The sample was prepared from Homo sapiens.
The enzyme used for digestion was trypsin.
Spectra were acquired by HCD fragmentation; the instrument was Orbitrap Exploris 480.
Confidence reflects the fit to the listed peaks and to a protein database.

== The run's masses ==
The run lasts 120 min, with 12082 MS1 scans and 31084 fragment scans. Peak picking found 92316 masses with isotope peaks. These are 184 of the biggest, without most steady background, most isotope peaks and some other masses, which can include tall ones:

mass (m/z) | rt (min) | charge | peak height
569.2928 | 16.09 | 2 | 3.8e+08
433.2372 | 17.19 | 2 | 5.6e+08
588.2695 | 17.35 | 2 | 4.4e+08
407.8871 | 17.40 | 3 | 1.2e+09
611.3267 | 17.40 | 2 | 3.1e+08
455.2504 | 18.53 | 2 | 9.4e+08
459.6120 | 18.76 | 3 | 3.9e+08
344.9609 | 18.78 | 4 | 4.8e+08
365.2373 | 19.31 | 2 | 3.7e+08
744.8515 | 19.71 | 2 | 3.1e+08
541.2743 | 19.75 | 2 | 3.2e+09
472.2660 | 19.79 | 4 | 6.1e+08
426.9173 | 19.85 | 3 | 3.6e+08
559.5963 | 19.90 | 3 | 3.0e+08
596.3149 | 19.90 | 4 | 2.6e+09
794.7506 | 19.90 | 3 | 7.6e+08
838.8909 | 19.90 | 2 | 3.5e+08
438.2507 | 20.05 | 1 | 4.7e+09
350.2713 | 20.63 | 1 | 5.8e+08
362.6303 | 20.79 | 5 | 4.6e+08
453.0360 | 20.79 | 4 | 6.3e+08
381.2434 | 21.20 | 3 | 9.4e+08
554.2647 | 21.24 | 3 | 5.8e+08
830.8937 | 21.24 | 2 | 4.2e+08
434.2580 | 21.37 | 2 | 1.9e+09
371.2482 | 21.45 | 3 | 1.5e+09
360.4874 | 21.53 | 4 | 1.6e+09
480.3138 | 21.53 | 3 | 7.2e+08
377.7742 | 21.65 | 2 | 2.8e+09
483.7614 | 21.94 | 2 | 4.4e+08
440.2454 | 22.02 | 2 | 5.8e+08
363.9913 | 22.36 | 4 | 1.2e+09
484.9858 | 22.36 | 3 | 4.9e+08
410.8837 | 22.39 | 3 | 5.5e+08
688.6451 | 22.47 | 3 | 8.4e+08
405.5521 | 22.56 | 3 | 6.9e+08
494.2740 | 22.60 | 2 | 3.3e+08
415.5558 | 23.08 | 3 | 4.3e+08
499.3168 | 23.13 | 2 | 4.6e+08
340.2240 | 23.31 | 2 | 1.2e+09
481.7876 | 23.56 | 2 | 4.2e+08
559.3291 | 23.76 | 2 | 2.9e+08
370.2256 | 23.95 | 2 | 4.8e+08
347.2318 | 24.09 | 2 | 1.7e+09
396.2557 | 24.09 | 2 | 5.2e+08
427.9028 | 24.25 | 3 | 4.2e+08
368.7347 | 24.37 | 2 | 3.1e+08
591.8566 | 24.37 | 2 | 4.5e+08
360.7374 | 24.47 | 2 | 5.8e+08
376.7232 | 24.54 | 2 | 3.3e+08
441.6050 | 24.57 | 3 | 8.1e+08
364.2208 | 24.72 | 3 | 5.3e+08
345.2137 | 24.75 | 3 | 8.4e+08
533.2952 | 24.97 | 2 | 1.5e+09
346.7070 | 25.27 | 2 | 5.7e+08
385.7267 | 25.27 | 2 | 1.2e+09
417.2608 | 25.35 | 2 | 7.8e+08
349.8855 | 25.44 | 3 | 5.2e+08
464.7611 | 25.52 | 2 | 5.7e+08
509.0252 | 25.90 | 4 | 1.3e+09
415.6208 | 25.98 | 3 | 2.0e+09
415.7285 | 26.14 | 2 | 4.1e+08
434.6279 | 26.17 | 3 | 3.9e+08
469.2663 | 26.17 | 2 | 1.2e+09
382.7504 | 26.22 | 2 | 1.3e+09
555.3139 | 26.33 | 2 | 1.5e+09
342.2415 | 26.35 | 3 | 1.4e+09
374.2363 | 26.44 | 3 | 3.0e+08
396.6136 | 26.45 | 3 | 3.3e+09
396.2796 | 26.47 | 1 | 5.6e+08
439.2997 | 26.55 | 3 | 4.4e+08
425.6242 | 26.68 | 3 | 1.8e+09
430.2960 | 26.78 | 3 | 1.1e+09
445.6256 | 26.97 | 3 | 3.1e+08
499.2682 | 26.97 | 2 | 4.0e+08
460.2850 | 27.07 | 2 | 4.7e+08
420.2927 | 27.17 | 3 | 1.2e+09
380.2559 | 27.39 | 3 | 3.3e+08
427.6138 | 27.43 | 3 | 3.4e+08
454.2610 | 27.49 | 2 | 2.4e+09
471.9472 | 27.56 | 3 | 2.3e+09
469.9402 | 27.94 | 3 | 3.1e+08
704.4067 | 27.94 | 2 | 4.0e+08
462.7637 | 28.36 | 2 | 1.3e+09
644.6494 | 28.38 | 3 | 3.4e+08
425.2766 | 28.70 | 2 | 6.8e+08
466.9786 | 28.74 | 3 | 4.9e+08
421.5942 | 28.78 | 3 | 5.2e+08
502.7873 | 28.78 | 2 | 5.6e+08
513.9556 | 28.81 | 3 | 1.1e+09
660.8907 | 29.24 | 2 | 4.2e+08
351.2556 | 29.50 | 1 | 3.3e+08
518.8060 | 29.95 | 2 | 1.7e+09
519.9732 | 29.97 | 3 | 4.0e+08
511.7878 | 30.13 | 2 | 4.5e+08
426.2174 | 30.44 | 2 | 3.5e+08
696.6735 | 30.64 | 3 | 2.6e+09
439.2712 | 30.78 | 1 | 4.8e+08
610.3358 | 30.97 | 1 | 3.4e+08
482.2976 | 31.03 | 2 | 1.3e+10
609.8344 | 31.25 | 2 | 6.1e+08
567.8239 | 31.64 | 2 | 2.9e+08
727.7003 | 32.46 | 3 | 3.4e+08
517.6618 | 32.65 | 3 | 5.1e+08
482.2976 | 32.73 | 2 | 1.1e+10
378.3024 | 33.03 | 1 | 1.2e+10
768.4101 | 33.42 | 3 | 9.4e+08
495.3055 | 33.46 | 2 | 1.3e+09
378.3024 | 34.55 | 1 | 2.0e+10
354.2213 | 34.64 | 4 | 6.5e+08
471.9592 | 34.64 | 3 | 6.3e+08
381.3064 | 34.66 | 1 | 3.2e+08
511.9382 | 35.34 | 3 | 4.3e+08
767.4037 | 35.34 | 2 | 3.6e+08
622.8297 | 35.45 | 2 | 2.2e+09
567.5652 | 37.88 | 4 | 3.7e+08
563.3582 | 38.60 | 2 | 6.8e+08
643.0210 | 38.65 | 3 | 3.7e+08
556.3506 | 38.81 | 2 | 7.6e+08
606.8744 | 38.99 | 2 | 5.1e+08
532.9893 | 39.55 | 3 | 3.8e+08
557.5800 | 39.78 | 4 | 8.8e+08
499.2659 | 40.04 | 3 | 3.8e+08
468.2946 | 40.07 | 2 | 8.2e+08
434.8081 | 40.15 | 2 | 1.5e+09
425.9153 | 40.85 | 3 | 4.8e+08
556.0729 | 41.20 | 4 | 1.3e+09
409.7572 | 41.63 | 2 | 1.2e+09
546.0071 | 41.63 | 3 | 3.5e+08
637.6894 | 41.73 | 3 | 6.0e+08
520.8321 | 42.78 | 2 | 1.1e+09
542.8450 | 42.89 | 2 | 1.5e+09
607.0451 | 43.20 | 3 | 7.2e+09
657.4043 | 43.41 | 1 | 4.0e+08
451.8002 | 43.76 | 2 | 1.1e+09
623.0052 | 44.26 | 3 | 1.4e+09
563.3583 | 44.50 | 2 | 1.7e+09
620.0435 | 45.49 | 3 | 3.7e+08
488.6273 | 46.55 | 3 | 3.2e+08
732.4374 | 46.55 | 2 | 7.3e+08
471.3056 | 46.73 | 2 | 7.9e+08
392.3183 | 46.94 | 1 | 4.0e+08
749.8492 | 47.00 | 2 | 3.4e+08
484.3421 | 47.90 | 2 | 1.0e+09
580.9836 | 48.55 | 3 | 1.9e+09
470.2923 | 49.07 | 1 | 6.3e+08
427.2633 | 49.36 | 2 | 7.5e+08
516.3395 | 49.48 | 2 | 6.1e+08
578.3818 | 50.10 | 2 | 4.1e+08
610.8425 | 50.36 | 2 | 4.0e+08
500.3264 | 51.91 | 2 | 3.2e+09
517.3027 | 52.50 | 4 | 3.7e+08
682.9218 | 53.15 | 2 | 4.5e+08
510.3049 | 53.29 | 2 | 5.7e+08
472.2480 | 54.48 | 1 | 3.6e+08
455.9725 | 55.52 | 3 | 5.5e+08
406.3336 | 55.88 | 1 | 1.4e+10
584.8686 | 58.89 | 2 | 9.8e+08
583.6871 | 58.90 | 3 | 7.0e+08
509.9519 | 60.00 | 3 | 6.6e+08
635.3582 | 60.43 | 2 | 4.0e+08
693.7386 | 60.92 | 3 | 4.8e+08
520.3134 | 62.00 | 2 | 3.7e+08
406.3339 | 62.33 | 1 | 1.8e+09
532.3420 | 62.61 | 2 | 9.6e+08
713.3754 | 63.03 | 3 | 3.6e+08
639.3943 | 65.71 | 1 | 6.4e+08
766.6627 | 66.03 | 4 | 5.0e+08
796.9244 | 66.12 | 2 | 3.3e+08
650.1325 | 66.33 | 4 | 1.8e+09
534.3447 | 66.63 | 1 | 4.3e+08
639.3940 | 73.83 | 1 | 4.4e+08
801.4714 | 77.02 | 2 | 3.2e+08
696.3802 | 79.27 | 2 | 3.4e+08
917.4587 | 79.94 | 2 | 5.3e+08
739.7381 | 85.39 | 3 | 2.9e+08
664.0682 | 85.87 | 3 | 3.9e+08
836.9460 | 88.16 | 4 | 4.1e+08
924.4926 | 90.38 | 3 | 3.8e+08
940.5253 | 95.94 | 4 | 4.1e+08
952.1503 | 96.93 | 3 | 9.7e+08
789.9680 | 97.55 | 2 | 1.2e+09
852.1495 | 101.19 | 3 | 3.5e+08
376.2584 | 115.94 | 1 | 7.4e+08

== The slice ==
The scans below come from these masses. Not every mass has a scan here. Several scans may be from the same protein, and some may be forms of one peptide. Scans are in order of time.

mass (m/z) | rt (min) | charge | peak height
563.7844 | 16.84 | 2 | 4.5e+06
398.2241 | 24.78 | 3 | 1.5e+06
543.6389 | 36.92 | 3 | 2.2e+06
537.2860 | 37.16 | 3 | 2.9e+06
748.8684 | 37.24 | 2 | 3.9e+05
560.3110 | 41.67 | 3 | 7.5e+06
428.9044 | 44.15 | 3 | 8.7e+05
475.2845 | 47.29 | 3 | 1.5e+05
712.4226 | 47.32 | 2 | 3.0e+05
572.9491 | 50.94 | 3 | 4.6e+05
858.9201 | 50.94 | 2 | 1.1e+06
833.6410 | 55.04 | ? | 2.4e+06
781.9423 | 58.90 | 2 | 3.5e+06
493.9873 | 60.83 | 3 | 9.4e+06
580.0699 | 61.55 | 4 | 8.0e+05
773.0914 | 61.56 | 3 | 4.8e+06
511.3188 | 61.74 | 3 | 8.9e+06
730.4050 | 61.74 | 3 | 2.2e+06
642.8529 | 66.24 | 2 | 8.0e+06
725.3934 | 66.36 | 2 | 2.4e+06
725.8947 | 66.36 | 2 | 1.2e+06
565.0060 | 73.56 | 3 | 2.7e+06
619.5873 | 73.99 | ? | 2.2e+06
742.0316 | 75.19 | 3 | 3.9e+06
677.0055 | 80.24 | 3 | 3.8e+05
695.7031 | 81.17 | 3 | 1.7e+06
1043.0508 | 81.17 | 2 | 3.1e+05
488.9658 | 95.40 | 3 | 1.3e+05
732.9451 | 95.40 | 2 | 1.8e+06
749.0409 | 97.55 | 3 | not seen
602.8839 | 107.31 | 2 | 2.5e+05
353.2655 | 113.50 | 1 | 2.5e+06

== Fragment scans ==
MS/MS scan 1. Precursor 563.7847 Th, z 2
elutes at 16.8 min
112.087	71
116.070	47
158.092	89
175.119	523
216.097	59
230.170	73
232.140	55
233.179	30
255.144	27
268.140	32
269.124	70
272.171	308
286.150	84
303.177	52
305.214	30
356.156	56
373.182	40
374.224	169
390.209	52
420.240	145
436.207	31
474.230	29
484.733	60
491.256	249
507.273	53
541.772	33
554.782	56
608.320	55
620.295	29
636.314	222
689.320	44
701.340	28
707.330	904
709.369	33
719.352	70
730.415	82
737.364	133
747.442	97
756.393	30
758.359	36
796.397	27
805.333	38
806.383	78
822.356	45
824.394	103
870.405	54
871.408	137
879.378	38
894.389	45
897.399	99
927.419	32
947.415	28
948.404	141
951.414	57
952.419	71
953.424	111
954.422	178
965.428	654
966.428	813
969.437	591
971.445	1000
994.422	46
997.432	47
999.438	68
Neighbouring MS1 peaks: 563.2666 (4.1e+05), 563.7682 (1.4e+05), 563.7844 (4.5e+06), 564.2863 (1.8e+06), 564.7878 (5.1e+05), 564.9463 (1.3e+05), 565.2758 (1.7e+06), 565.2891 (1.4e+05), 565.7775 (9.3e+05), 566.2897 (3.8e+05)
First choice: [TMTpro]-DSETSQR, very high
Protein: Serine hydroxymethyltransferase, mitochondrial (SHMT2, P34897)
Peak annotations:
112.087  imm(R-NH3)
158.092  y1-NH3
175.119  y1
286.150  y2-NH3
303.177  y2
305.214  whole tag
373.182  y3-NH3
390.209  y3
420.240  b1
474.230  y4-NH3
491.256  y4
507.273  b2
554.782  parent-H2O(2+)
608.320  a3
620.295  y5
636.314  b3
689.320  y6-H2O
707.330  y6
709.369  a4
719.352  b4-H2O
737.364  b4
796.397  a5
806.383  b5-H2O
824.394  b5

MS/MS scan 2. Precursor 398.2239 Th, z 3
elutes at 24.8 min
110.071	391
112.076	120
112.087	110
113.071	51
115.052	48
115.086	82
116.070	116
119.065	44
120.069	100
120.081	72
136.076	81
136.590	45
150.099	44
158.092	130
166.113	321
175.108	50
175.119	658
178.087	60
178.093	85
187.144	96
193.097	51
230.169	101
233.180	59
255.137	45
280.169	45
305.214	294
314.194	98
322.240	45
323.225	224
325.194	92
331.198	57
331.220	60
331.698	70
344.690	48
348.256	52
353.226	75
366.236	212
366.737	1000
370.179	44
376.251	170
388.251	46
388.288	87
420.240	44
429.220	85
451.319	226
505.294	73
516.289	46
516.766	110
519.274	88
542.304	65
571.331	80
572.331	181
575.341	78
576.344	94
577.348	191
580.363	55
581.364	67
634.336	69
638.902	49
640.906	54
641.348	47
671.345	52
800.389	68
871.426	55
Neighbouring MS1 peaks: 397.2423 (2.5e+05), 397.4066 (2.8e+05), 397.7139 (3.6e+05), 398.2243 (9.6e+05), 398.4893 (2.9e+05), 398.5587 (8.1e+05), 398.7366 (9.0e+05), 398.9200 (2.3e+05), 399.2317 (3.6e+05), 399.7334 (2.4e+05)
First choice: [TMTpro]-AEELDRR, high
Protein: Secretory carrier-associated membrane protein 3 (SCAMP3, O14828)
Peak annotations:
112.087  imm(R-NH3)
158.092  y1-NH3
166.113  y2(2+)
175.119  y1
280.169  y4(2+)
305.214  whole tag
314.194  y2-NH3
331.220  y2
344.690  y5(2+)
348.256  a1
376.251  b1
429.220  y3-NH3
505.294  b2
542.304  y4-NH3
634.336  b3
671.345  y5-NH3
800.389  y6-NH3

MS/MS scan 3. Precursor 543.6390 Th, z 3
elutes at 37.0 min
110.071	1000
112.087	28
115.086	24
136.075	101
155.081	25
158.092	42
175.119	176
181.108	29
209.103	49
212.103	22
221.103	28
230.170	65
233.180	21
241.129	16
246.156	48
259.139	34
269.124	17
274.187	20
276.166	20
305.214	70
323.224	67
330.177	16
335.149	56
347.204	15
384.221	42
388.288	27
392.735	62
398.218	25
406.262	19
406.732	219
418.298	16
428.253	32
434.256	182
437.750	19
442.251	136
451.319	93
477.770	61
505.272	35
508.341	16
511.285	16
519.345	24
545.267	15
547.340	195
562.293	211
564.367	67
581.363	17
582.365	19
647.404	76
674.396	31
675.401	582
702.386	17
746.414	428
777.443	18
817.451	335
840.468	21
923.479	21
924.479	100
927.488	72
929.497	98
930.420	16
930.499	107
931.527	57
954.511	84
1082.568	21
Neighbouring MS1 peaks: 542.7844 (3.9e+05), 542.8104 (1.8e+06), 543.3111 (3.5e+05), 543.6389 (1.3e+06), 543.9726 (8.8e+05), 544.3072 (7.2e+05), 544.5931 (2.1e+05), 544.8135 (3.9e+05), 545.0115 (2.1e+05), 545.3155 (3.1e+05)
First choice: [TMTpro]-ELQHAALGGTATR, very high
Protein: Secretory carrier-associated membrane protein 3 (SCAMP3, O14828)
Peak annotations:
110.071  imm(H)
112.087  imm(R-NH3)
158.092  y1-NH3
175.119  y1
181.108  int. HA-CO
209.103  int. HA
259.139  y2-NH3
276.166  y2
305.214  whole tag
330.177  y3-NH3
347.204  y3
398.218  b4-NH3(2+)
406.262  a1
406.732  b4(2+)
434.256  b1
442.251  b5(2+)
477.770  b6(2+)
505.272  y5
519.345  a2
545.267  y6-NH3
547.340  b2
562.293  y6
647.404  a3
675.401  b3
746.414  y8
817.451  y9
954.511  y10
1082.568  y11

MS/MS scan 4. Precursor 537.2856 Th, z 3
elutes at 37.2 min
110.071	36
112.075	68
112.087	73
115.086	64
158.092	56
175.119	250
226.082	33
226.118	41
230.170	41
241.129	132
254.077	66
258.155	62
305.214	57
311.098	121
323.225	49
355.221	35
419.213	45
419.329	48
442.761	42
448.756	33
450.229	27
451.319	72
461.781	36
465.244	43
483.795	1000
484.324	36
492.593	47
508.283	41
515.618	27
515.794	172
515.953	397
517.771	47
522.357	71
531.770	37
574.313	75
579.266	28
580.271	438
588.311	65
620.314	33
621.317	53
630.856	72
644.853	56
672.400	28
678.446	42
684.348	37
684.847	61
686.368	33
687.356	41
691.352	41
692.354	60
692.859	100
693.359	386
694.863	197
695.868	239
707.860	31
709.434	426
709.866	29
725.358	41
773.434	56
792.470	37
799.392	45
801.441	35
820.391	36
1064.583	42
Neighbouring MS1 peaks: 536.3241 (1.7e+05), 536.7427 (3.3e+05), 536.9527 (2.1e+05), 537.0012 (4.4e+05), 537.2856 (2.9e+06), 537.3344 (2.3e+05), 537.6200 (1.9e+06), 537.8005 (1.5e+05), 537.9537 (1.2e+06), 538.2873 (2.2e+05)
First choice: [TMTpro]-C[Carbamidomethyl]DTRPQLLM[Oxidation]R, very high
Protein: Integrin beta-2 (ITGB2, P05107)
Peak annotations:
112.087  imm(R-NH3)
158.092  y1-NH3
175.119  y1
258.155  y2-CH4SO
305.214  whole tag
419.213  b4(2+)
465.244  b1
483.795  y8-CH4SO(2+)
484.324  y4-CH4SO
515.794  y8(2+)
515.953  parent-CH4SO(3+)
531.770  b6(2+)
580.271  b2
588.311  b7(2+)
644.853  b8(2+)
709.434  y6-CH4SO
773.434  y6
820.391  b4-NH3

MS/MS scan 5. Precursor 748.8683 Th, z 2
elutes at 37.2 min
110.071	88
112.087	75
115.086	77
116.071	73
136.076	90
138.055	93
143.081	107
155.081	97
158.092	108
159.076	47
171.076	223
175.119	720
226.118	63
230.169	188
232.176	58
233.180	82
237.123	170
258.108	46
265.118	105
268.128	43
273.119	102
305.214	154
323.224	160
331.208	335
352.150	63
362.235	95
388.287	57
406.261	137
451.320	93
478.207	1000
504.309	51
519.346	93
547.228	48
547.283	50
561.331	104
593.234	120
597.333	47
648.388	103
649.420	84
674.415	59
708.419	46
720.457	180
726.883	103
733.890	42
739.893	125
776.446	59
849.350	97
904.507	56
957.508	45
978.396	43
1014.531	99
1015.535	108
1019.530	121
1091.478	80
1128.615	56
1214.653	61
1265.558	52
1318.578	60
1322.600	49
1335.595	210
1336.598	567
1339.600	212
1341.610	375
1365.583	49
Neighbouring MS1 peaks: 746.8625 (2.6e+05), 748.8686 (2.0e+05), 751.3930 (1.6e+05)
First choice: [TMTpro]-TLEQQDGMDR, very high
Protein: Integrin beta-2 (ITGB2, P05107)
Peak annotations:
112.087  imm(R-NH3)
158.092  y1-NH3
175.119  y1
273.119  y2-NH3
305.214  whole tag
406.261  b1
478.207  y4
519.346  b2
593.234  y5
648.388  b3
776.446  b4
849.350  y7
904.507  b5
978.396  y8
1019.530  b6
1091.478  y9

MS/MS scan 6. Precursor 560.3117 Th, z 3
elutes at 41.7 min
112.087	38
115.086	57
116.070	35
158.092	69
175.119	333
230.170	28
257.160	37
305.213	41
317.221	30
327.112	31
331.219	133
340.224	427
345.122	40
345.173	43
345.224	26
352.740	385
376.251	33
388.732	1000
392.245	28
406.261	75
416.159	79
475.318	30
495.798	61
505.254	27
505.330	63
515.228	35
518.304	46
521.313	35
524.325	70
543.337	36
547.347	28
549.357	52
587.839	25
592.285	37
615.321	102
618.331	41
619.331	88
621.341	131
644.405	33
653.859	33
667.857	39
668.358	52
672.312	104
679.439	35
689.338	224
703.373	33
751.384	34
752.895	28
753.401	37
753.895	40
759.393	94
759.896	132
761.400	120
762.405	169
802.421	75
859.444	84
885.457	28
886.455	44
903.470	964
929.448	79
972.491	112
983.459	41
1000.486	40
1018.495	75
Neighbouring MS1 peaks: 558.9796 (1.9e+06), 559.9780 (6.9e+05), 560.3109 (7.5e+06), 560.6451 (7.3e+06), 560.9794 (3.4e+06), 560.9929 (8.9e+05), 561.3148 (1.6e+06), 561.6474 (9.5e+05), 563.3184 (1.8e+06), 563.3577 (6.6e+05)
First choice: [TMTpro]-TVRDTLPSC[Carbamidomethyl]AVR, very high
Protein: N-acetylmuramoyl-L-alanine amidase (PGLYRP2, Q96PD5)
Peak annotations:
112.087  imm(R-NH3)
158.092  y1-NH3
175.119  y1
257.160  y2-NH3
305.213  whole tag
327.112  int. PSC[Carbamidomethyl]-H2O
331.219  b3(2+)
345.122  int. PSC[Carbamidomethyl]
345.173  y6(2+)
345.224  y3
388.732  b4(2+)
406.261  b1
416.159  int. PSC[Carbamidomethyl]A
495.798  b6(2+)
505.254  y4
505.330  b2
515.228  int. PSC[Carbamidomethyl]AV
587.839  b8(2+)
592.285  y5
644.405  b3-NH3
667.857  b9(2+)
668.358  b9(2+) iso1
672.312  y6-NH3
689.338  y6
703.373  b10(2+)
802.421  y7
885.457  y8-H2O
903.470  y8
1000.486  y9-H2O
1018.495  y9

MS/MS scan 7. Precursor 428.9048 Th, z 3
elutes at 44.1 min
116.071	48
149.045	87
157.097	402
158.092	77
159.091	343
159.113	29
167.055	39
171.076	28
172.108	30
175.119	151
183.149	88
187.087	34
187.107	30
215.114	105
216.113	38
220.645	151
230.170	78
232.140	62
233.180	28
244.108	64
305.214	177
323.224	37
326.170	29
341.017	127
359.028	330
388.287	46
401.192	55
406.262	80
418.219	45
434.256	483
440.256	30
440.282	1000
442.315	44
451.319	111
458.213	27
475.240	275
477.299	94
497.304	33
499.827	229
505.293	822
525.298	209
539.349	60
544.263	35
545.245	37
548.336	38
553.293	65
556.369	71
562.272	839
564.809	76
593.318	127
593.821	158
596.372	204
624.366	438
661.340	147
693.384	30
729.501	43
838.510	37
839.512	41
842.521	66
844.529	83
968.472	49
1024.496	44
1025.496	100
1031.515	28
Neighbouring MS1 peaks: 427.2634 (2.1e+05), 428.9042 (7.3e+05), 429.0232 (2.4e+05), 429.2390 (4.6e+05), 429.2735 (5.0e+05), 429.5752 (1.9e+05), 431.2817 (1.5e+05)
First choice: [TMTpro]-VGYVSGWGR, very high
Protein: Haptoglobin (HP, P00738)
Peak annotations:
158.092  y1-NH3
159.091  imm(W)
175.119  y1
215.114  y2-NH3
232.140  y2
305.214  whole tag
401.192  y3-NH3
418.219  y3
458.213  y4-NH3
475.240  y4
544.263  y5-H2O
545.245  y5-NH3
562.272  y5
596.372  a3
624.366  b3
661.340  y6

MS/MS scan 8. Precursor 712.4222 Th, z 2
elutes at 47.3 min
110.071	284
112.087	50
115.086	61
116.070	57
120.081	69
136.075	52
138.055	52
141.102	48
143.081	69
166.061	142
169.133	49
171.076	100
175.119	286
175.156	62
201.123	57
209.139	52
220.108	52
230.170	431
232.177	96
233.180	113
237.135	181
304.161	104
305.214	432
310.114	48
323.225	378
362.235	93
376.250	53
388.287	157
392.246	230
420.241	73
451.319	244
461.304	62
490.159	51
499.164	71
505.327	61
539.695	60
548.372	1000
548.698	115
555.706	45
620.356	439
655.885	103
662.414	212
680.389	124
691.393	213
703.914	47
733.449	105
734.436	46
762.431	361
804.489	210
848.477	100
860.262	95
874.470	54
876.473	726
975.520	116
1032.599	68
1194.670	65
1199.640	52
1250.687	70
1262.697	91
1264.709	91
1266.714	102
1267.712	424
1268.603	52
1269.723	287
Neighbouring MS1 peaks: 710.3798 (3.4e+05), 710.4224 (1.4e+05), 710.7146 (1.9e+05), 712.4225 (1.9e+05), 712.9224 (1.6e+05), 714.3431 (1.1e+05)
First choice: [TMTpro]-SLDAANPK[TMTpro], very high
Protein: Laminin subunit alpha-5 (LAMA5, O15230)
Peak annotations:
305.214  whole tag
392.246  b1
451.319  y1
505.327  b2
548.372  y2
620.356  b3
662.414  y3
691.393  b4
703.914  parent-NH3(2+)
733.449  y4
734.436  a5
762.431  b5
804.489  y5
848.477  a6
876.473  b6
1032.599  y7

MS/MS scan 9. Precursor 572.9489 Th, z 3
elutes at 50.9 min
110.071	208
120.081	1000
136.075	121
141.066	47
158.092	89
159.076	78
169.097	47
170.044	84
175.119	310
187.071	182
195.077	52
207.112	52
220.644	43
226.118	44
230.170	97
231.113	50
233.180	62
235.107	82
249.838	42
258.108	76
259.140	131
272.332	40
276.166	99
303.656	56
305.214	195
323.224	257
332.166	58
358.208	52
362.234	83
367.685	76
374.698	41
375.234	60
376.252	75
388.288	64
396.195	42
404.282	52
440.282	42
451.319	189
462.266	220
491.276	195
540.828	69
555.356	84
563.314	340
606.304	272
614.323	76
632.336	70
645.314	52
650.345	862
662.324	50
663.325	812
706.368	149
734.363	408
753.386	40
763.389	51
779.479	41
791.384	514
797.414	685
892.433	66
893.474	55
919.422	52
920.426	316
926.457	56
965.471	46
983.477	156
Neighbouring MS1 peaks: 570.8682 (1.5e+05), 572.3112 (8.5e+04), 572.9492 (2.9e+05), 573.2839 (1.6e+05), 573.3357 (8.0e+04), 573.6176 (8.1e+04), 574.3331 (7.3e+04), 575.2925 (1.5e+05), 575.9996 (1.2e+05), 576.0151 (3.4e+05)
First choice: [TMTpro]-ADDGAGEFSTSVTR, very high
Protein: Laminin subunit alpha-5 (LAMA5, O15230)
Peak annotations:
120.081  imm(F)
158.092  y1-NH3
159.076  int. GE-CO
175.119  y1
187.071  int. GE
207.112  int. FS-CO
235.107  int. FS
258.108  int. AGE
259.140  y2-NH3
276.166  y2
305.214  whole tag
358.208  y3-NH3
375.234  y3
376.252  b1
462.266  y4
491.276  b2
563.314  y5
606.304  b3
632.336  y6-H2O
645.314  b4-H2O
650.345  y6
663.325  b4
706.368  a5
734.363  b5
763.389  a6
791.384  b6
797.414  y7
892.433  a7
920.426  b7
926.457  y8
965.471  y9-H2O
983.477  y9

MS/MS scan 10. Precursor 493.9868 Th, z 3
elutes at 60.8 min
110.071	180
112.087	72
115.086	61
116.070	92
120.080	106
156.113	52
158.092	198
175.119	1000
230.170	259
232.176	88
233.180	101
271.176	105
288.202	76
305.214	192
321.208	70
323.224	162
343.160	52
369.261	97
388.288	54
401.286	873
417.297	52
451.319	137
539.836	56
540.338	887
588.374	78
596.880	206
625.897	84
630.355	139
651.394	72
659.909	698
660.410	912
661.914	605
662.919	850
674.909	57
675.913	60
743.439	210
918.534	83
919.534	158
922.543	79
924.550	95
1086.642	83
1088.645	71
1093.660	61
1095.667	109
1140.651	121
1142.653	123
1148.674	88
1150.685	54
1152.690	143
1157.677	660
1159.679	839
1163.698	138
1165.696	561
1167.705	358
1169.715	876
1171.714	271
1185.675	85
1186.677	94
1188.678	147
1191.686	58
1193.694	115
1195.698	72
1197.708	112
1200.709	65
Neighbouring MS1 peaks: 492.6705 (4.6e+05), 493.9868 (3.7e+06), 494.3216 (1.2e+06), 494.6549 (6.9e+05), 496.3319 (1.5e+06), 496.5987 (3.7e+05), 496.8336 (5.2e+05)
First choice: [TMTpro]-K[TMTpro]LGGDLLR, very high
Protein: Integrin beta-2 (ITGB2, P05107)
Peak annotations:
112.087  imm(R-NH3)
158.092  y1-NH3
175.119  y1
271.176  y2-NH3
288.202  y2
305.214  whole tag
343.160  int. LGGD
369.261  b1(2+)
401.286  y3
540.338  b5(2+)
596.880  b6(2+)
630.355  y6
743.439  y7

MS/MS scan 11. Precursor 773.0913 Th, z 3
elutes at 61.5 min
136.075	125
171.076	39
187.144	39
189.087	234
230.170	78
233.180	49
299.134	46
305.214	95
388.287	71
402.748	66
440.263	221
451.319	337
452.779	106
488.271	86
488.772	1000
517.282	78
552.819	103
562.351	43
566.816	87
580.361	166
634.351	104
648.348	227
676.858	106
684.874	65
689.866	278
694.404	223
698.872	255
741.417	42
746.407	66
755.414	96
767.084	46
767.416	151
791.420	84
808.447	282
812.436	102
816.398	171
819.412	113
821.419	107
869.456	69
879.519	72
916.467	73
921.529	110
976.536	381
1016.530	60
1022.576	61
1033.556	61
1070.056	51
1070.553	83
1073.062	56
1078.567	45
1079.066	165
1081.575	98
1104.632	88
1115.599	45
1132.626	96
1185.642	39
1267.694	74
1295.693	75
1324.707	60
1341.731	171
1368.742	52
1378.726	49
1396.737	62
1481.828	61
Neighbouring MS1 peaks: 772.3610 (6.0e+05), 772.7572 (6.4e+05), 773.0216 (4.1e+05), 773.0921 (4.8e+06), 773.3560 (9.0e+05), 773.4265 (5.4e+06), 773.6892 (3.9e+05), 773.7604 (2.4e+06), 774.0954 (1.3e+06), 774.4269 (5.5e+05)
First choice: [TMTpro]-LRTEGDGVYTLNNEK[TMTpro], very high
Protein: Haptoglobin (HP, P00738)
Peak annotations:
136.075  imm(Y)
305.214  whole tag
402.748  b4(2+)
451.319  y1
488.772  b6(2+)
517.282  b7(2+)
562.351  y2-H2O
566.816  b8(2+)
580.361  y2
634.351  y8-NH3(2+)
648.348  b9(2+)
689.866  b10-H2O(2+)
694.404  y3
698.872  b10(2+)
746.407  b11-H2O(2+)
755.414  b11(2+)
767.084  parent-H2O(3+)
767.416  parent-NH3(3+)
791.420  y4-NH3
808.447  y4
812.436  b12(2+)
869.456  b13(2+)
921.529  y5
976.536  b6
1016.530  b7-NH3
1022.576  y6
1033.556  b7
1104.632  a8
1115.599  b8-NH3
1132.626  b8
1185.642  y7
1267.694  y8-NH3
1295.693  b9
1324.707  y9-NH3
1341.731  y9
1368.742  a10
1378.726  b10-H2O
1396.737  b10

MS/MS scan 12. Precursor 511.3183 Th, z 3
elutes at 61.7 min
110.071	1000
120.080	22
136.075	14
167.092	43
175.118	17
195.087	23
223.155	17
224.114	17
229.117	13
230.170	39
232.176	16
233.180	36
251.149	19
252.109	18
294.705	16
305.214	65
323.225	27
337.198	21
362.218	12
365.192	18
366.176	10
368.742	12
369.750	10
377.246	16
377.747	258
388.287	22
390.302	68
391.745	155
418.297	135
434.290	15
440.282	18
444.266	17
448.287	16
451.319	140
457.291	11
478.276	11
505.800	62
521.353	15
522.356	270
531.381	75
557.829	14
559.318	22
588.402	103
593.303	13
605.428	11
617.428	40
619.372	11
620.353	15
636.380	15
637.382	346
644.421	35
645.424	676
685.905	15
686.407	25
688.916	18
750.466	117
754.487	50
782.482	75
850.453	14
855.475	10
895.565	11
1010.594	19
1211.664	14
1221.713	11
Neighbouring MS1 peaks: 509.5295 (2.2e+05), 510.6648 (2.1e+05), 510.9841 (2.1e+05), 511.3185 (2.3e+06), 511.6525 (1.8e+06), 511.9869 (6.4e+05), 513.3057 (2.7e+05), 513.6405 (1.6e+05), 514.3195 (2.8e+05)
First choice: [TMTpro]-ILGGHLDAK[TMTpro], very high
Protein: Haptoglobin (HP, P00738) (or a close relative)
Peak annotations:
110.071  imm(H)
167.092  int. GH-CO
195.087  int. GH
223.155  int. HL-CO
229.117  int. LD
251.149  int. HL
252.109  int. GGH
305.214  whole tag
365.192  int. LGGH
366.176  int. HLD
390.302  a1
391.745  b5(2+)
418.297  b1
434.290  y1-NH3
444.266  y5(2+)
448.287  b6(2+)
451.319  y1
505.800  b7(2+)
522.356  y2
531.381  b2
557.829  y8(2+)
588.402  b3
617.428  a4
619.372  y3-H2O
620.353  y3-NH3
637.382  y3
645.424  b4
750.466  y4
754.487  a5
782.482  b5
895.565  b6
1010.594  b7

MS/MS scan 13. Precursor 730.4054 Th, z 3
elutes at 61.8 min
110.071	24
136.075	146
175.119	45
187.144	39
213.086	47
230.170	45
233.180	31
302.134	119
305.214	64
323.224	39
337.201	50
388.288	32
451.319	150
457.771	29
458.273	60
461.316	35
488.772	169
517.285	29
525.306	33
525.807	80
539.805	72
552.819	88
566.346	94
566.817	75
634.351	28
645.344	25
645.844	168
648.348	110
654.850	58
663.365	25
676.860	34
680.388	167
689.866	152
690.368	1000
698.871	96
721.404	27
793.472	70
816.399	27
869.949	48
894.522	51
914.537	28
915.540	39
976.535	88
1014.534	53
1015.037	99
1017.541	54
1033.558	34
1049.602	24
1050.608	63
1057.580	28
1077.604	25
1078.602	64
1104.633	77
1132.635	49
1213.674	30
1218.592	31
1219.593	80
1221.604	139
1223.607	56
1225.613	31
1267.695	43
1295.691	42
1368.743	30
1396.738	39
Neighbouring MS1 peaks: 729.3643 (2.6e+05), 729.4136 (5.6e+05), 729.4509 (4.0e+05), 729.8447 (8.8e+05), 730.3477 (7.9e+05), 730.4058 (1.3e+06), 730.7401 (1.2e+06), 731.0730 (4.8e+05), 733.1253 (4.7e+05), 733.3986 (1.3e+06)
First choice: [TMTpro]-LRTEGDGVYTLNDK[TMTpro], very high
Protein: Haptoglobin (HP, P00738) (or a close relative)
Peak annotations:
136.075  imm(Y)
305.214  whole tag
451.319  y1
488.772  b6(2+)
517.285  b7(2+)
566.346  y2
566.817  b8(2+)
648.348  b9(2+)
663.365  y3-NH3
680.388  y3
689.866  b10-H2O(2+)
698.871  b10(2+)
793.472  y4
869.949  b13(2+)
894.522  y5
976.535  b6
1033.558  b7
1057.580  y6
1104.633  a8
1132.635  b8
1213.674  y8
1267.695  a9
1295.691  b9
1368.743  a10
1396.738  b10

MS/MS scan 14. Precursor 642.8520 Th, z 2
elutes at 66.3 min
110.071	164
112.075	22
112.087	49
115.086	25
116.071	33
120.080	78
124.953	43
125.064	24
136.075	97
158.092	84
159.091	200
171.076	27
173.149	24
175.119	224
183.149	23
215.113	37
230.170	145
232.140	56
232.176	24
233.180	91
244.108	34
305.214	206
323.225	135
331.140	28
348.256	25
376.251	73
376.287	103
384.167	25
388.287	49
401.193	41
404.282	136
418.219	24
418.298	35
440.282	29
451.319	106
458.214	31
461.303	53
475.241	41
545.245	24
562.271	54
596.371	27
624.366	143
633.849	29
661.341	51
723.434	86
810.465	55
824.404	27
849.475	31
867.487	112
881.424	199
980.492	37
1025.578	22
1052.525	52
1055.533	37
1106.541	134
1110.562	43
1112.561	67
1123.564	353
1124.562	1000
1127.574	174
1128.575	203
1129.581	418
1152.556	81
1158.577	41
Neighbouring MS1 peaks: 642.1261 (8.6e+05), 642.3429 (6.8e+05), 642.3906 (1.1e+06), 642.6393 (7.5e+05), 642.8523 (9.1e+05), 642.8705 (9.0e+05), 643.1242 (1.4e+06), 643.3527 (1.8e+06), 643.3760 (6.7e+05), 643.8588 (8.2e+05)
The same neutral mass as scan 7, in a different charge state, but 22 min later. Shared peaks include scan 7's b3, y1, y2, y3, y4, y5 and y6.
First choice: [TMTpro]-VGYVSGWGR, very high
Protein: Haptoglobin (HP, P00738)
Peak annotations:
112.087  imm(R-NH3)
136.075  imm(Y)
158.092  y1-NH3
159.091  imm(W)
175.119  y1
215.113  y2-NH3
232.140  y2
305.214  whole tag
331.140  int. SGW
376.287  a1
401.193  y3-NH3
404.282  b1
418.219  y3
458.214  y4-NH3
461.303  b2
475.241  y4
545.245  y5-NH3
562.271  y5
596.371  a3
624.366  b3
633.849  parent-H2O(2+)
661.341  y6
723.434  b4
810.465  b5
824.404  y7
849.475  b6-H2O
867.487  b6
881.424  y8

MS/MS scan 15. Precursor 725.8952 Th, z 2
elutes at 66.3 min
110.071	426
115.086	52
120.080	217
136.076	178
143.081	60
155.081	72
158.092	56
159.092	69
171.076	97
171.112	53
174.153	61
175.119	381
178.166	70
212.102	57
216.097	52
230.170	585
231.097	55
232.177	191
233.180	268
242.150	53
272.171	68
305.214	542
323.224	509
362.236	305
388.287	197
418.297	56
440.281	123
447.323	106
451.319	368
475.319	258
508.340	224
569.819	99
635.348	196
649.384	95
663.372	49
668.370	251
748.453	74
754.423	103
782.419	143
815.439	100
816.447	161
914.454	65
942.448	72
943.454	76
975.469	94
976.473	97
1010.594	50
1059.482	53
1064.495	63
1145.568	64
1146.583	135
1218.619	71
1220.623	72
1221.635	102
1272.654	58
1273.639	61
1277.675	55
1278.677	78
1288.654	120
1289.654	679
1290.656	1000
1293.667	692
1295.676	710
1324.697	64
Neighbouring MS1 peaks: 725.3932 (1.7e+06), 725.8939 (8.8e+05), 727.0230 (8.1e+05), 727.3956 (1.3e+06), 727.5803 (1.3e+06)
First choice: [TMTpro]-GLC[Carbamidomethyl]FC[Carbamidomethyl]GK[TMTpro] as its M+1 isotope, very high
Protein: Integrin beta-2 (ITGB2, P05107)
Peak annotations:
120.080  imm(F)
305.214  whole tag
362.236  b1
447.323  a2
451.319  y1
475.319  b2
508.340  y2
635.348  b3
668.370  y3
754.423  a4
782.419  b4
815.439  y4
816.447  y4 iso1
914.454  a5
942.448  b5
943.454  b5 iso1
975.469  y5
976.473  y5 iso1

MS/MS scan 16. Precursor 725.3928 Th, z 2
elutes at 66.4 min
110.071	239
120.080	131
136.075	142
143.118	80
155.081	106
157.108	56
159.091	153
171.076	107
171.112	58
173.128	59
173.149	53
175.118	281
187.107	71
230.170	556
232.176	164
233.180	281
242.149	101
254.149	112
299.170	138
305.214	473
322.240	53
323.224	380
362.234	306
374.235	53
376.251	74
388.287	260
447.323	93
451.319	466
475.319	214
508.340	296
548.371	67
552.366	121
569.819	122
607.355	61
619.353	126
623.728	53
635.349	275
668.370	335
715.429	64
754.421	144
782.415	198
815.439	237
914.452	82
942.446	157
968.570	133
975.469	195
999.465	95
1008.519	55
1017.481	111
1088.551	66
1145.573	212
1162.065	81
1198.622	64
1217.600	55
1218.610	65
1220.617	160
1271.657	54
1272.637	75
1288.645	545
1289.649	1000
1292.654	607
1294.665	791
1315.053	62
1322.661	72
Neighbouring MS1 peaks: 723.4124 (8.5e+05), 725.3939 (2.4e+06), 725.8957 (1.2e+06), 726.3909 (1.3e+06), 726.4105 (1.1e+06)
First choice: [TMTpro]-GLC[Carbamidomethyl]FC[Carbamidomethyl]GK[TMTpro], very high
Protein: Integrin beta-2 (ITGB2, P05107)
Peak annotations:
120.080  imm(F)
305.214  whole tag
362.234  b1
447.323  a2
451.319  y1
475.319  b2
508.340  y2
607.355  a3
635.349  b3
668.370  y3
754.421  a4
782.415  b4
815.439  y4
914.452  a5
942.446  b5
975.469  y5
999.465  b6
1088.551  y6

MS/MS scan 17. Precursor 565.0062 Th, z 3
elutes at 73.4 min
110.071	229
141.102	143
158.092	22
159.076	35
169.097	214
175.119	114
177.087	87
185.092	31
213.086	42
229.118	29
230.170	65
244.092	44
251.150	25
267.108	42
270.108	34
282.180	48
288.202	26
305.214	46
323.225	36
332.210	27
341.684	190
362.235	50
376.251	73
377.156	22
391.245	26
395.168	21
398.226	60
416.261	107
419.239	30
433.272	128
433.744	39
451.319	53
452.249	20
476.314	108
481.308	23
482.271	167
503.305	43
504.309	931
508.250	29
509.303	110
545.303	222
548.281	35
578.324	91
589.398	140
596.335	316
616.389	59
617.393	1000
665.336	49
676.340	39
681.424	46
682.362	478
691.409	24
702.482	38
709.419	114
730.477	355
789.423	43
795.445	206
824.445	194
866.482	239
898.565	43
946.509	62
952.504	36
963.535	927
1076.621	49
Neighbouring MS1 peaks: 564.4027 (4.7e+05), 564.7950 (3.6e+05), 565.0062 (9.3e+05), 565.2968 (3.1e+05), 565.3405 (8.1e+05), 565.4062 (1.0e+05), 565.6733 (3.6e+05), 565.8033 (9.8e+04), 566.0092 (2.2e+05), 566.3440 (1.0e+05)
First choice: [TMTpro]-AGALLPAIHEQLR, very high
Protein: Laminin subunit alpha-5 (LAMA5, O15230)
Peak annotations:
110.071  imm(H)
141.102  int. PA-CO
158.092  y1-NH3
169.097  int. PA
175.119  y1
251.150  int. IH
267.108  int. HE
282.180  int. LPA
288.202  y2
305.214  whole tag
341.684  y5(2+)
376.251  b1
377.156  int. HEQ-H2O
395.168  int. HEQ
398.226  y6(2+)
416.261  y3
419.239  int. PAIH
433.272  b2
433.744  y7(2+)
476.314  a3
482.271  y8(2+)
504.309  b3
508.250  int. IHEQ
545.303  y4
548.281  int. PAIHE
589.398  a4
617.393  b4
665.336  y5-NH3
676.340  int. PAIHEQ
682.362  y5
702.482  a5
730.477  b5
795.445  y6
866.482  y7
898.565  b7
946.509  y8-NH3
963.535  y8
1076.621  y9

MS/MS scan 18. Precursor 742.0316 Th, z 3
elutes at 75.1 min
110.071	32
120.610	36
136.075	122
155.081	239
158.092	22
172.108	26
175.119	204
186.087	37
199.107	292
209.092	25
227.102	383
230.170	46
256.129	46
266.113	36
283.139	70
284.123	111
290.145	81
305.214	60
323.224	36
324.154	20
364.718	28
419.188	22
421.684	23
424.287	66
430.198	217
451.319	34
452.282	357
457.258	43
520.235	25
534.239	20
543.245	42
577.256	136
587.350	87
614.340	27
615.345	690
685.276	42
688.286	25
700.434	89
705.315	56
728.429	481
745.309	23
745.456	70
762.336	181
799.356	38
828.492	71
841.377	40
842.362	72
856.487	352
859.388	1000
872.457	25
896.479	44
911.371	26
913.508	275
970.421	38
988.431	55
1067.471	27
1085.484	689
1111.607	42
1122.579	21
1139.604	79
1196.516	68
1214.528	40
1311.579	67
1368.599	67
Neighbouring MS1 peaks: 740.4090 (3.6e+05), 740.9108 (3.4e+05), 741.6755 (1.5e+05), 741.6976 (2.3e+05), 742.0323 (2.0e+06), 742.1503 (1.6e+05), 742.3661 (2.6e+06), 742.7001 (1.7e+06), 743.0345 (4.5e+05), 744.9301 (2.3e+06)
First choice: [TMTpro]-FYLQGPEPEPGQGTEDR, very high
Protein: Laminin subunit alpha-5 (LAMA5, O15230)
Peak annotations:
136.075  imm(Y)
155.081  int. GP
158.092  y1-NH3
175.119  y1
186.087  int. QG
199.107  int. PE-CO
209.092  int. PE-H2O
227.102  int. PE
266.113  int. GPE-H2O
283.139  int. QGP
284.123  int. GPE
290.145  y2
305.214  whole tag
324.154  int. PEP
419.188  y3
421.684  y8-NH3(2+)
424.287  a1
430.198  y8(2+)
452.282  b1
520.235  y4
534.239  y10-H2O(2+)
543.245  y10(2+)
577.256  y5
587.350  a2
615.345  b2
688.286  y6-NH3
700.434  a3
705.315  y6
728.429  b3
745.309  y7-NH3
762.336  y7
828.492  a4
841.377  y8-H2O
842.362  y8-NH3
856.487  b4
859.388  y8
896.479  b5-NH3
913.508  b5
970.421  y9-H2O
988.431  y9
1067.471  y10-H2O
1085.484  y10
1111.607  a7
1122.579  b7-NH3
1139.604  b7
1196.516  y11-H2O
1214.528  y11
1311.579  y12
1368.599  y13

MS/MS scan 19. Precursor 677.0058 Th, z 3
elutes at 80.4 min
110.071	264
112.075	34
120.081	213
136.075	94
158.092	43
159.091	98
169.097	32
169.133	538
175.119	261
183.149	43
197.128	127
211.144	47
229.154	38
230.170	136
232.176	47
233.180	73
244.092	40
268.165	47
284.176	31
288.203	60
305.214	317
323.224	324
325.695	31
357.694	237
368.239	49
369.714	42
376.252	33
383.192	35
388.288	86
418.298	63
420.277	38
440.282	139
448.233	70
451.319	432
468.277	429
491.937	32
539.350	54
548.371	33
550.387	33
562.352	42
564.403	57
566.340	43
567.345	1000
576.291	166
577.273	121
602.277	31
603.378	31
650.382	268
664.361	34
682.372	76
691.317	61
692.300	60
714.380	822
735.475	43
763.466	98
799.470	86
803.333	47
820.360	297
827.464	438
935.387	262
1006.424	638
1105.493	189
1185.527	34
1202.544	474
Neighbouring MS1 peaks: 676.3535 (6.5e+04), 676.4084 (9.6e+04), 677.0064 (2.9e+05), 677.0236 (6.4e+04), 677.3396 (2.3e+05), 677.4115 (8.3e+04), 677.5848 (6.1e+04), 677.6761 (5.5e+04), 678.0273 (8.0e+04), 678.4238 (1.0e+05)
First choice: [TMTpro]-YVM[Oxidation]LPVADQDQ[Deamidated]C[Carbamidomethyl]IR, moderate / [TMTpro]-YVM[Oxidation]LPVADQ[Deamidated]DQC[Carbamidomethyl]IR, very low
Protein: Haptoglobin (HP, P00738)
Peak annotations, assuming the first:
136.075  imm(Y)
158.092  y1-NH3
169.133  int. PV-CO
175.119  y1
183.149  int. LP-CO
197.128  int. PV
211.144  int. LP
244.092  int. DQ
268.165  int. PVA
288.203  y2
305.214  whole tag
383.192  int. PVAD
440.282  a1
448.233  y3
468.277  b1
539.350  a2
567.345  b2
577.273  y4
650.382  b3-CH4SO
692.300  y5
714.380  b3
763.466  b4-CH4SO
799.470  a4
803.333  y6-NH3
820.360  y6
827.464  b4
935.387  y7
1006.424  y8
1105.493  y9
1185.527  y10-NH3
1202.544  y10

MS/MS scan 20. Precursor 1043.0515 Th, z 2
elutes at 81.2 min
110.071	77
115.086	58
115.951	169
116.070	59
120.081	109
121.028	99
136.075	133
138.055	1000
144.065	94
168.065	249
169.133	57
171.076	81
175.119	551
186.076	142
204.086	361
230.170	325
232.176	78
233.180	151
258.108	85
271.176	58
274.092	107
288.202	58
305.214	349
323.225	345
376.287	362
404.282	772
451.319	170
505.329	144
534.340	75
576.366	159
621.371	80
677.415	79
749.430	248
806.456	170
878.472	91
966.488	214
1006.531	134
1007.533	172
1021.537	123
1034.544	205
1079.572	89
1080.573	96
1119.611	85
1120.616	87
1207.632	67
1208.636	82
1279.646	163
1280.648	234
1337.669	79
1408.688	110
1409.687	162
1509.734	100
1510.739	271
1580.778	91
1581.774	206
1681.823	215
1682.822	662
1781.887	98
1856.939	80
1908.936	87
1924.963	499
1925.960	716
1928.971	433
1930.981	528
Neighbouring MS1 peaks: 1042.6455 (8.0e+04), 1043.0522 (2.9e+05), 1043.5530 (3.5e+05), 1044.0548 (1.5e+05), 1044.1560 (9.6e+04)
First choice: [TMTpro]-VTATEC[Carbamidomethyl]IQEQSFVIR, very high
Protein: Integrin beta-2 (ITGB2, P05107)
Peak annotations:
120.081  imm(F)
175.119  y1
271.176  y2-NH3
288.202  y2
305.214  whole tag
376.287  a1
404.282  b1
505.329  b2
534.340  y4
576.366  b3
621.371  y5
677.415  b4
749.430  y6
806.456  b5
878.472  y7
966.488  b6
1006.531  y8
1034.544  parent-NH3(2+)
1079.572  b7
1080.573  b7 iso1
1119.611  y9
1120.616  y9 iso1
1207.632  b8
1208.636  b8 iso1
1279.646  y10
1280.648  y10 iso1
1408.688  y11
1409.687  y11 iso1
1509.734  y12
1580.778  y13
1681.823  y14

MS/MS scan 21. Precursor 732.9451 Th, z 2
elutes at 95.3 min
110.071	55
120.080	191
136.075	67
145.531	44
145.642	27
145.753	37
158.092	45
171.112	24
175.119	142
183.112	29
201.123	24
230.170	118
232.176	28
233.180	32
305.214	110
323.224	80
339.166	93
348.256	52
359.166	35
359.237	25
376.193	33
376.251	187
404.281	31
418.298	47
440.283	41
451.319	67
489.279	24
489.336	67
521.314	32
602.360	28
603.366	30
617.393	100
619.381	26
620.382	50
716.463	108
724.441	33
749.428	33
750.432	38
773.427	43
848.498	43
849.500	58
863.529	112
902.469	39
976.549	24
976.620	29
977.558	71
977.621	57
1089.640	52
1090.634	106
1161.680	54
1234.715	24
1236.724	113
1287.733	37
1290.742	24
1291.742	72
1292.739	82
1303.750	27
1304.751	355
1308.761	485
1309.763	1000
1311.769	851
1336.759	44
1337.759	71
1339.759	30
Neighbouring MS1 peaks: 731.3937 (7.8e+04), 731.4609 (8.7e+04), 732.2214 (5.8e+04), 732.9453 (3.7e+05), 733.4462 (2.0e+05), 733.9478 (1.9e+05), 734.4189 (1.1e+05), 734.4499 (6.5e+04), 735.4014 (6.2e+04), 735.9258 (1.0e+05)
First choice: [TMTpro]-AIQVFLLGGSR, very high
Protein: Laminin subunit alpha-5 (LAMA5, O15230)
Peak annotations:
120.080  imm(F)
158.092  y1-NH3
175.119  y1
305.214  whole tag
348.256  a1
359.166  y4-NH3
376.193  y4
376.251  b1
489.279  y5
489.336  b2
602.360  y6
617.393  b3
716.463  b4
749.428  y7
848.498  y8
863.529  b5
976.549  y9
976.620  b6
1089.640  y10

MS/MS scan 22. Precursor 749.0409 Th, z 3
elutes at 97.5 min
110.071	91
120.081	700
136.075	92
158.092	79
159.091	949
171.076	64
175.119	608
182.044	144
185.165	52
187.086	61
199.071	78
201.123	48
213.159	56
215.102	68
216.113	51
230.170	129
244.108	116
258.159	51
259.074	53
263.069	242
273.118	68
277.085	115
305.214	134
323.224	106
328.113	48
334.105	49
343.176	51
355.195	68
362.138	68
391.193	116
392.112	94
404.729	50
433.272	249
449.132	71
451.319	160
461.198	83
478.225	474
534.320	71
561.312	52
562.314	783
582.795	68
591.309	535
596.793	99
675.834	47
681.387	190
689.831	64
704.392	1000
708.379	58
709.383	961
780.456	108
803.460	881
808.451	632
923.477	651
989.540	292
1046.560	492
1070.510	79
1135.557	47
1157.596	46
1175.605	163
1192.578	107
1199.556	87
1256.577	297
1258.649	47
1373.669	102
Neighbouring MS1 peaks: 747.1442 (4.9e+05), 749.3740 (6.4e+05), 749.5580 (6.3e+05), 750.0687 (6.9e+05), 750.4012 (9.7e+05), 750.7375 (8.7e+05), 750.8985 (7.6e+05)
First choice: [TMTpro]-QEFVDM[Oxidation]EGWVLLSTDR, very high
Protein: Laminin subunit alpha-5 (LAMA5, O15230)
Peak annotations:
120.081  imm(F)
158.092  y1-NH3
159.091  imm(W)
175.119  y1
185.165  int. VL-CO
201.123  int. LS
213.159  int. VL
215.102  int. VD
216.113  int. GW-CO
244.108  int. GW
259.074  int. M[Oxidation]E-H2O
263.069  int. DM[Oxidation]
273.118  y2-NH3
277.085  int. M[Oxidation]E
305.214  whole tag
334.105  int. M[Oxidation]EG
343.176  int. GWV
362.138  int. VDM[Oxidation]
391.193  y3
392.112  int. DM[Oxidation]E
433.272  b1
449.132  int. DM[Oxidation]EG
461.198  y4-NH3
478.225  y4
534.320  a2
562.314  b2
591.309  y5
681.387  a3
704.392  y6
709.383  b3
780.456  a4
803.460  y7
808.451  b4
923.477  b5
989.540  y8
1046.560  y9
1070.510  b6
1135.557  b7-CH4SO
1157.596  y10-H2O
1175.605  y10
1192.578  b8-CH4SO
1199.556  b7
1256.577  b8
1258.649  y11-CH4SO
1373.669  y12-CH4SO

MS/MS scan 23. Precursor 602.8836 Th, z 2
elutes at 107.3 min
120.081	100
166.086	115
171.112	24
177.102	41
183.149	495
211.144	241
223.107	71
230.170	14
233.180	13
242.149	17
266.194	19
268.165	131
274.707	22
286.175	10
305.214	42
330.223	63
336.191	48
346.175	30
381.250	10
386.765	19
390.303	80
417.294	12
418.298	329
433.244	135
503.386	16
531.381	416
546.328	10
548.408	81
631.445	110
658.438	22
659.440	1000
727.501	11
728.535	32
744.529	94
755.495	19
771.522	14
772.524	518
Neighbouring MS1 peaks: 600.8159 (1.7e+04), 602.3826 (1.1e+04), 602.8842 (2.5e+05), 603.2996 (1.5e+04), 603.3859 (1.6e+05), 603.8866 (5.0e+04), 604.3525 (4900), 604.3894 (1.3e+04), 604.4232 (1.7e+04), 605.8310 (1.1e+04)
First choice: [TMTpro]-LLQLPLGF, very high
Protein: N-acetylmuramoyl-L-alanine amidase (PGLYRP2, Q96PD5)
Peak annotations:
120.081  imm(F)
166.086  y1
171.112  int. LG
183.149  int. LP-CO
211.144  int. LP
223.107  y2
242.149  int. LQ
268.165  int. PLG
305.214  whole tag
336.191  y3
381.250  int. LPLG
390.303  a1
418.298  b1
433.244  y4
503.386  a2
531.381  b2
546.328  y5
631.445  a3
659.440  b3
744.529  a4
755.495  b4-NH3
772.524  b4

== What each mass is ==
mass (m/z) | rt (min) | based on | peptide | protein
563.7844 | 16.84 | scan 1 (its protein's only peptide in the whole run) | [TMTpro]-DSETSQR | SHMT2 (rests on one peptide)
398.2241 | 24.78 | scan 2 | [TMTpro]-AEELDRR | SCAMP3
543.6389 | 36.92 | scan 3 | [TMTpro]-ELQHAALGGTATR | SCAMP3
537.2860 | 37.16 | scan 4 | [TMTpro]-C[Carbamidomethyl]DTRPQLLM[Oxidation]R | ITGB2
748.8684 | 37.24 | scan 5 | [TMTpro]-TLEQQDGMDR | ITGB2
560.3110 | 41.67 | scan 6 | [TMTpro]-TVRDTLPSC[Carbamidomethyl]AVR | PGLYRP2
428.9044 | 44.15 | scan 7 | [TMTpro]-VGYVSGWGR | HP
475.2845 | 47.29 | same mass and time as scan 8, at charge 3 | [TMTpro]-SLDAANPK[TMTpro] | LAMA5
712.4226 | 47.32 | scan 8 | [TMTpro]-SLDAANPK[TMTpro] | LAMA5
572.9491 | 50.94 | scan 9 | [TMTpro]-ADDGAGEFSTSVTR | LAMA5
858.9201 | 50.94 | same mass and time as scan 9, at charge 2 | [TMTpro]-ADDGAGEFSTSVTR | LAMA5
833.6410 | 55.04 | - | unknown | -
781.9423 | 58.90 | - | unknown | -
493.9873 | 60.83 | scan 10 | [TMTpro]-K[TMTpro]LGGDLLR | ITGB2
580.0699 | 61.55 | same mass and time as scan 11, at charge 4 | [TMTpro]-LRTEGDGVYTLNNEK[TMTpro] | HP
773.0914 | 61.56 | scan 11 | [TMTpro]-LRTEGDGVYTLNNEK[TMTpro] | HP
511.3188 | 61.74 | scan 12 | [TMTpro]-ILGGHLDAK[TMTpro] | HP (or a close relative)
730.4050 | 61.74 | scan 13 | [TMTpro]-LRTEGDGVYTLNDK[TMTpro] | HP (or a close relative)
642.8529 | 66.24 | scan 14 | [TMTpro]-VGYVSGWGR | HP
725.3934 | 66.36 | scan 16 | [TMTpro]-GLC[Carbamidomethyl]FC[Carbamidomethyl]GK[TMTpro] | ITGB2
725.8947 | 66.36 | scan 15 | [TMTpro]-GLC[Carbamidomethyl]FC[Carbamidomethyl]GK[TMTpro] as its M+1 isotope | ITGB2
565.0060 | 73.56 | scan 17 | [TMTpro]-AGALLPAIHEQLR | LAMA5
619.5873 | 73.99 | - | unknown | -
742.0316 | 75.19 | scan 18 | [TMTpro]-FYLQGPEPEPGQGTEDR | LAMA5
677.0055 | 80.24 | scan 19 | [TMTpro]-YVM[Oxidation]LPVADQDQ[Deamidated]C[Carbamidomethyl]IR (site uncertain) | HP
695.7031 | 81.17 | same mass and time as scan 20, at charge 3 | [TMTpro]-VTATEC[Carbamidomethyl]IQEQSFVIR | ITGB2
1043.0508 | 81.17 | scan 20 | [TMTpro]-VTATEC[Carbamidomethyl]IQEQSFVIR | ITGB2
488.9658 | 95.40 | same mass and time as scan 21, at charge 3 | [TMTpro]-AIQVFLLGGSR | LAMA5
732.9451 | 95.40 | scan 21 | [TMTpro]-AIQVFLLGGSR | LAMA5
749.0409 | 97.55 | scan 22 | [TMTpro]-QEFVDM[Oxidation]EGWVLLSTDR | LAMA5
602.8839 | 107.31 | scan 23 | [TMTpro]-LLQLPLGF | PGLYRP2
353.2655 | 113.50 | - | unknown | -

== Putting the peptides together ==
- Scans 2 and 3: 2 peptides of Secretory carrier-associated membrane protein 3 (SCAMP3, O14828). These scans cover residues 110-116 and 119-131 of its 347 residues.
- Scans 4, 5, 10, 15, 16 and 20: 5 peptides of Integrin beta-2 (ITGB2, P05107). These scans cover residues 62-71, 148-155, 415-429, 555-561 and 675-684 of its 769 residues.
- Scans 6 and 23: 2 peptides of N-acetylmuramoyl-L-alanine amidase (PGLYRP2, Q96PD5). These scans cover residues 399-406 and 498-509 of its 576 residues.
- Scans 7, 11, 12, 13, 14 and 19: 5 peptides of Haptoglobin (HP, P00738). These scans cover residues 58-71, 117-131, 162-170, 278-286 and 298-311 of its 406 residues. 2 of the peptides could also come from a close relative.
- Scans 8, 9, 17, 18, 21 and 22: 6 peptides of Laminin subunit alpha-5 (LAMA5, O15230). These scans cover residues 1616-1623, 1645-1660, 2181-2193, 2764-2780, 3026-3036 and 3583-3596 of its 3695 residues.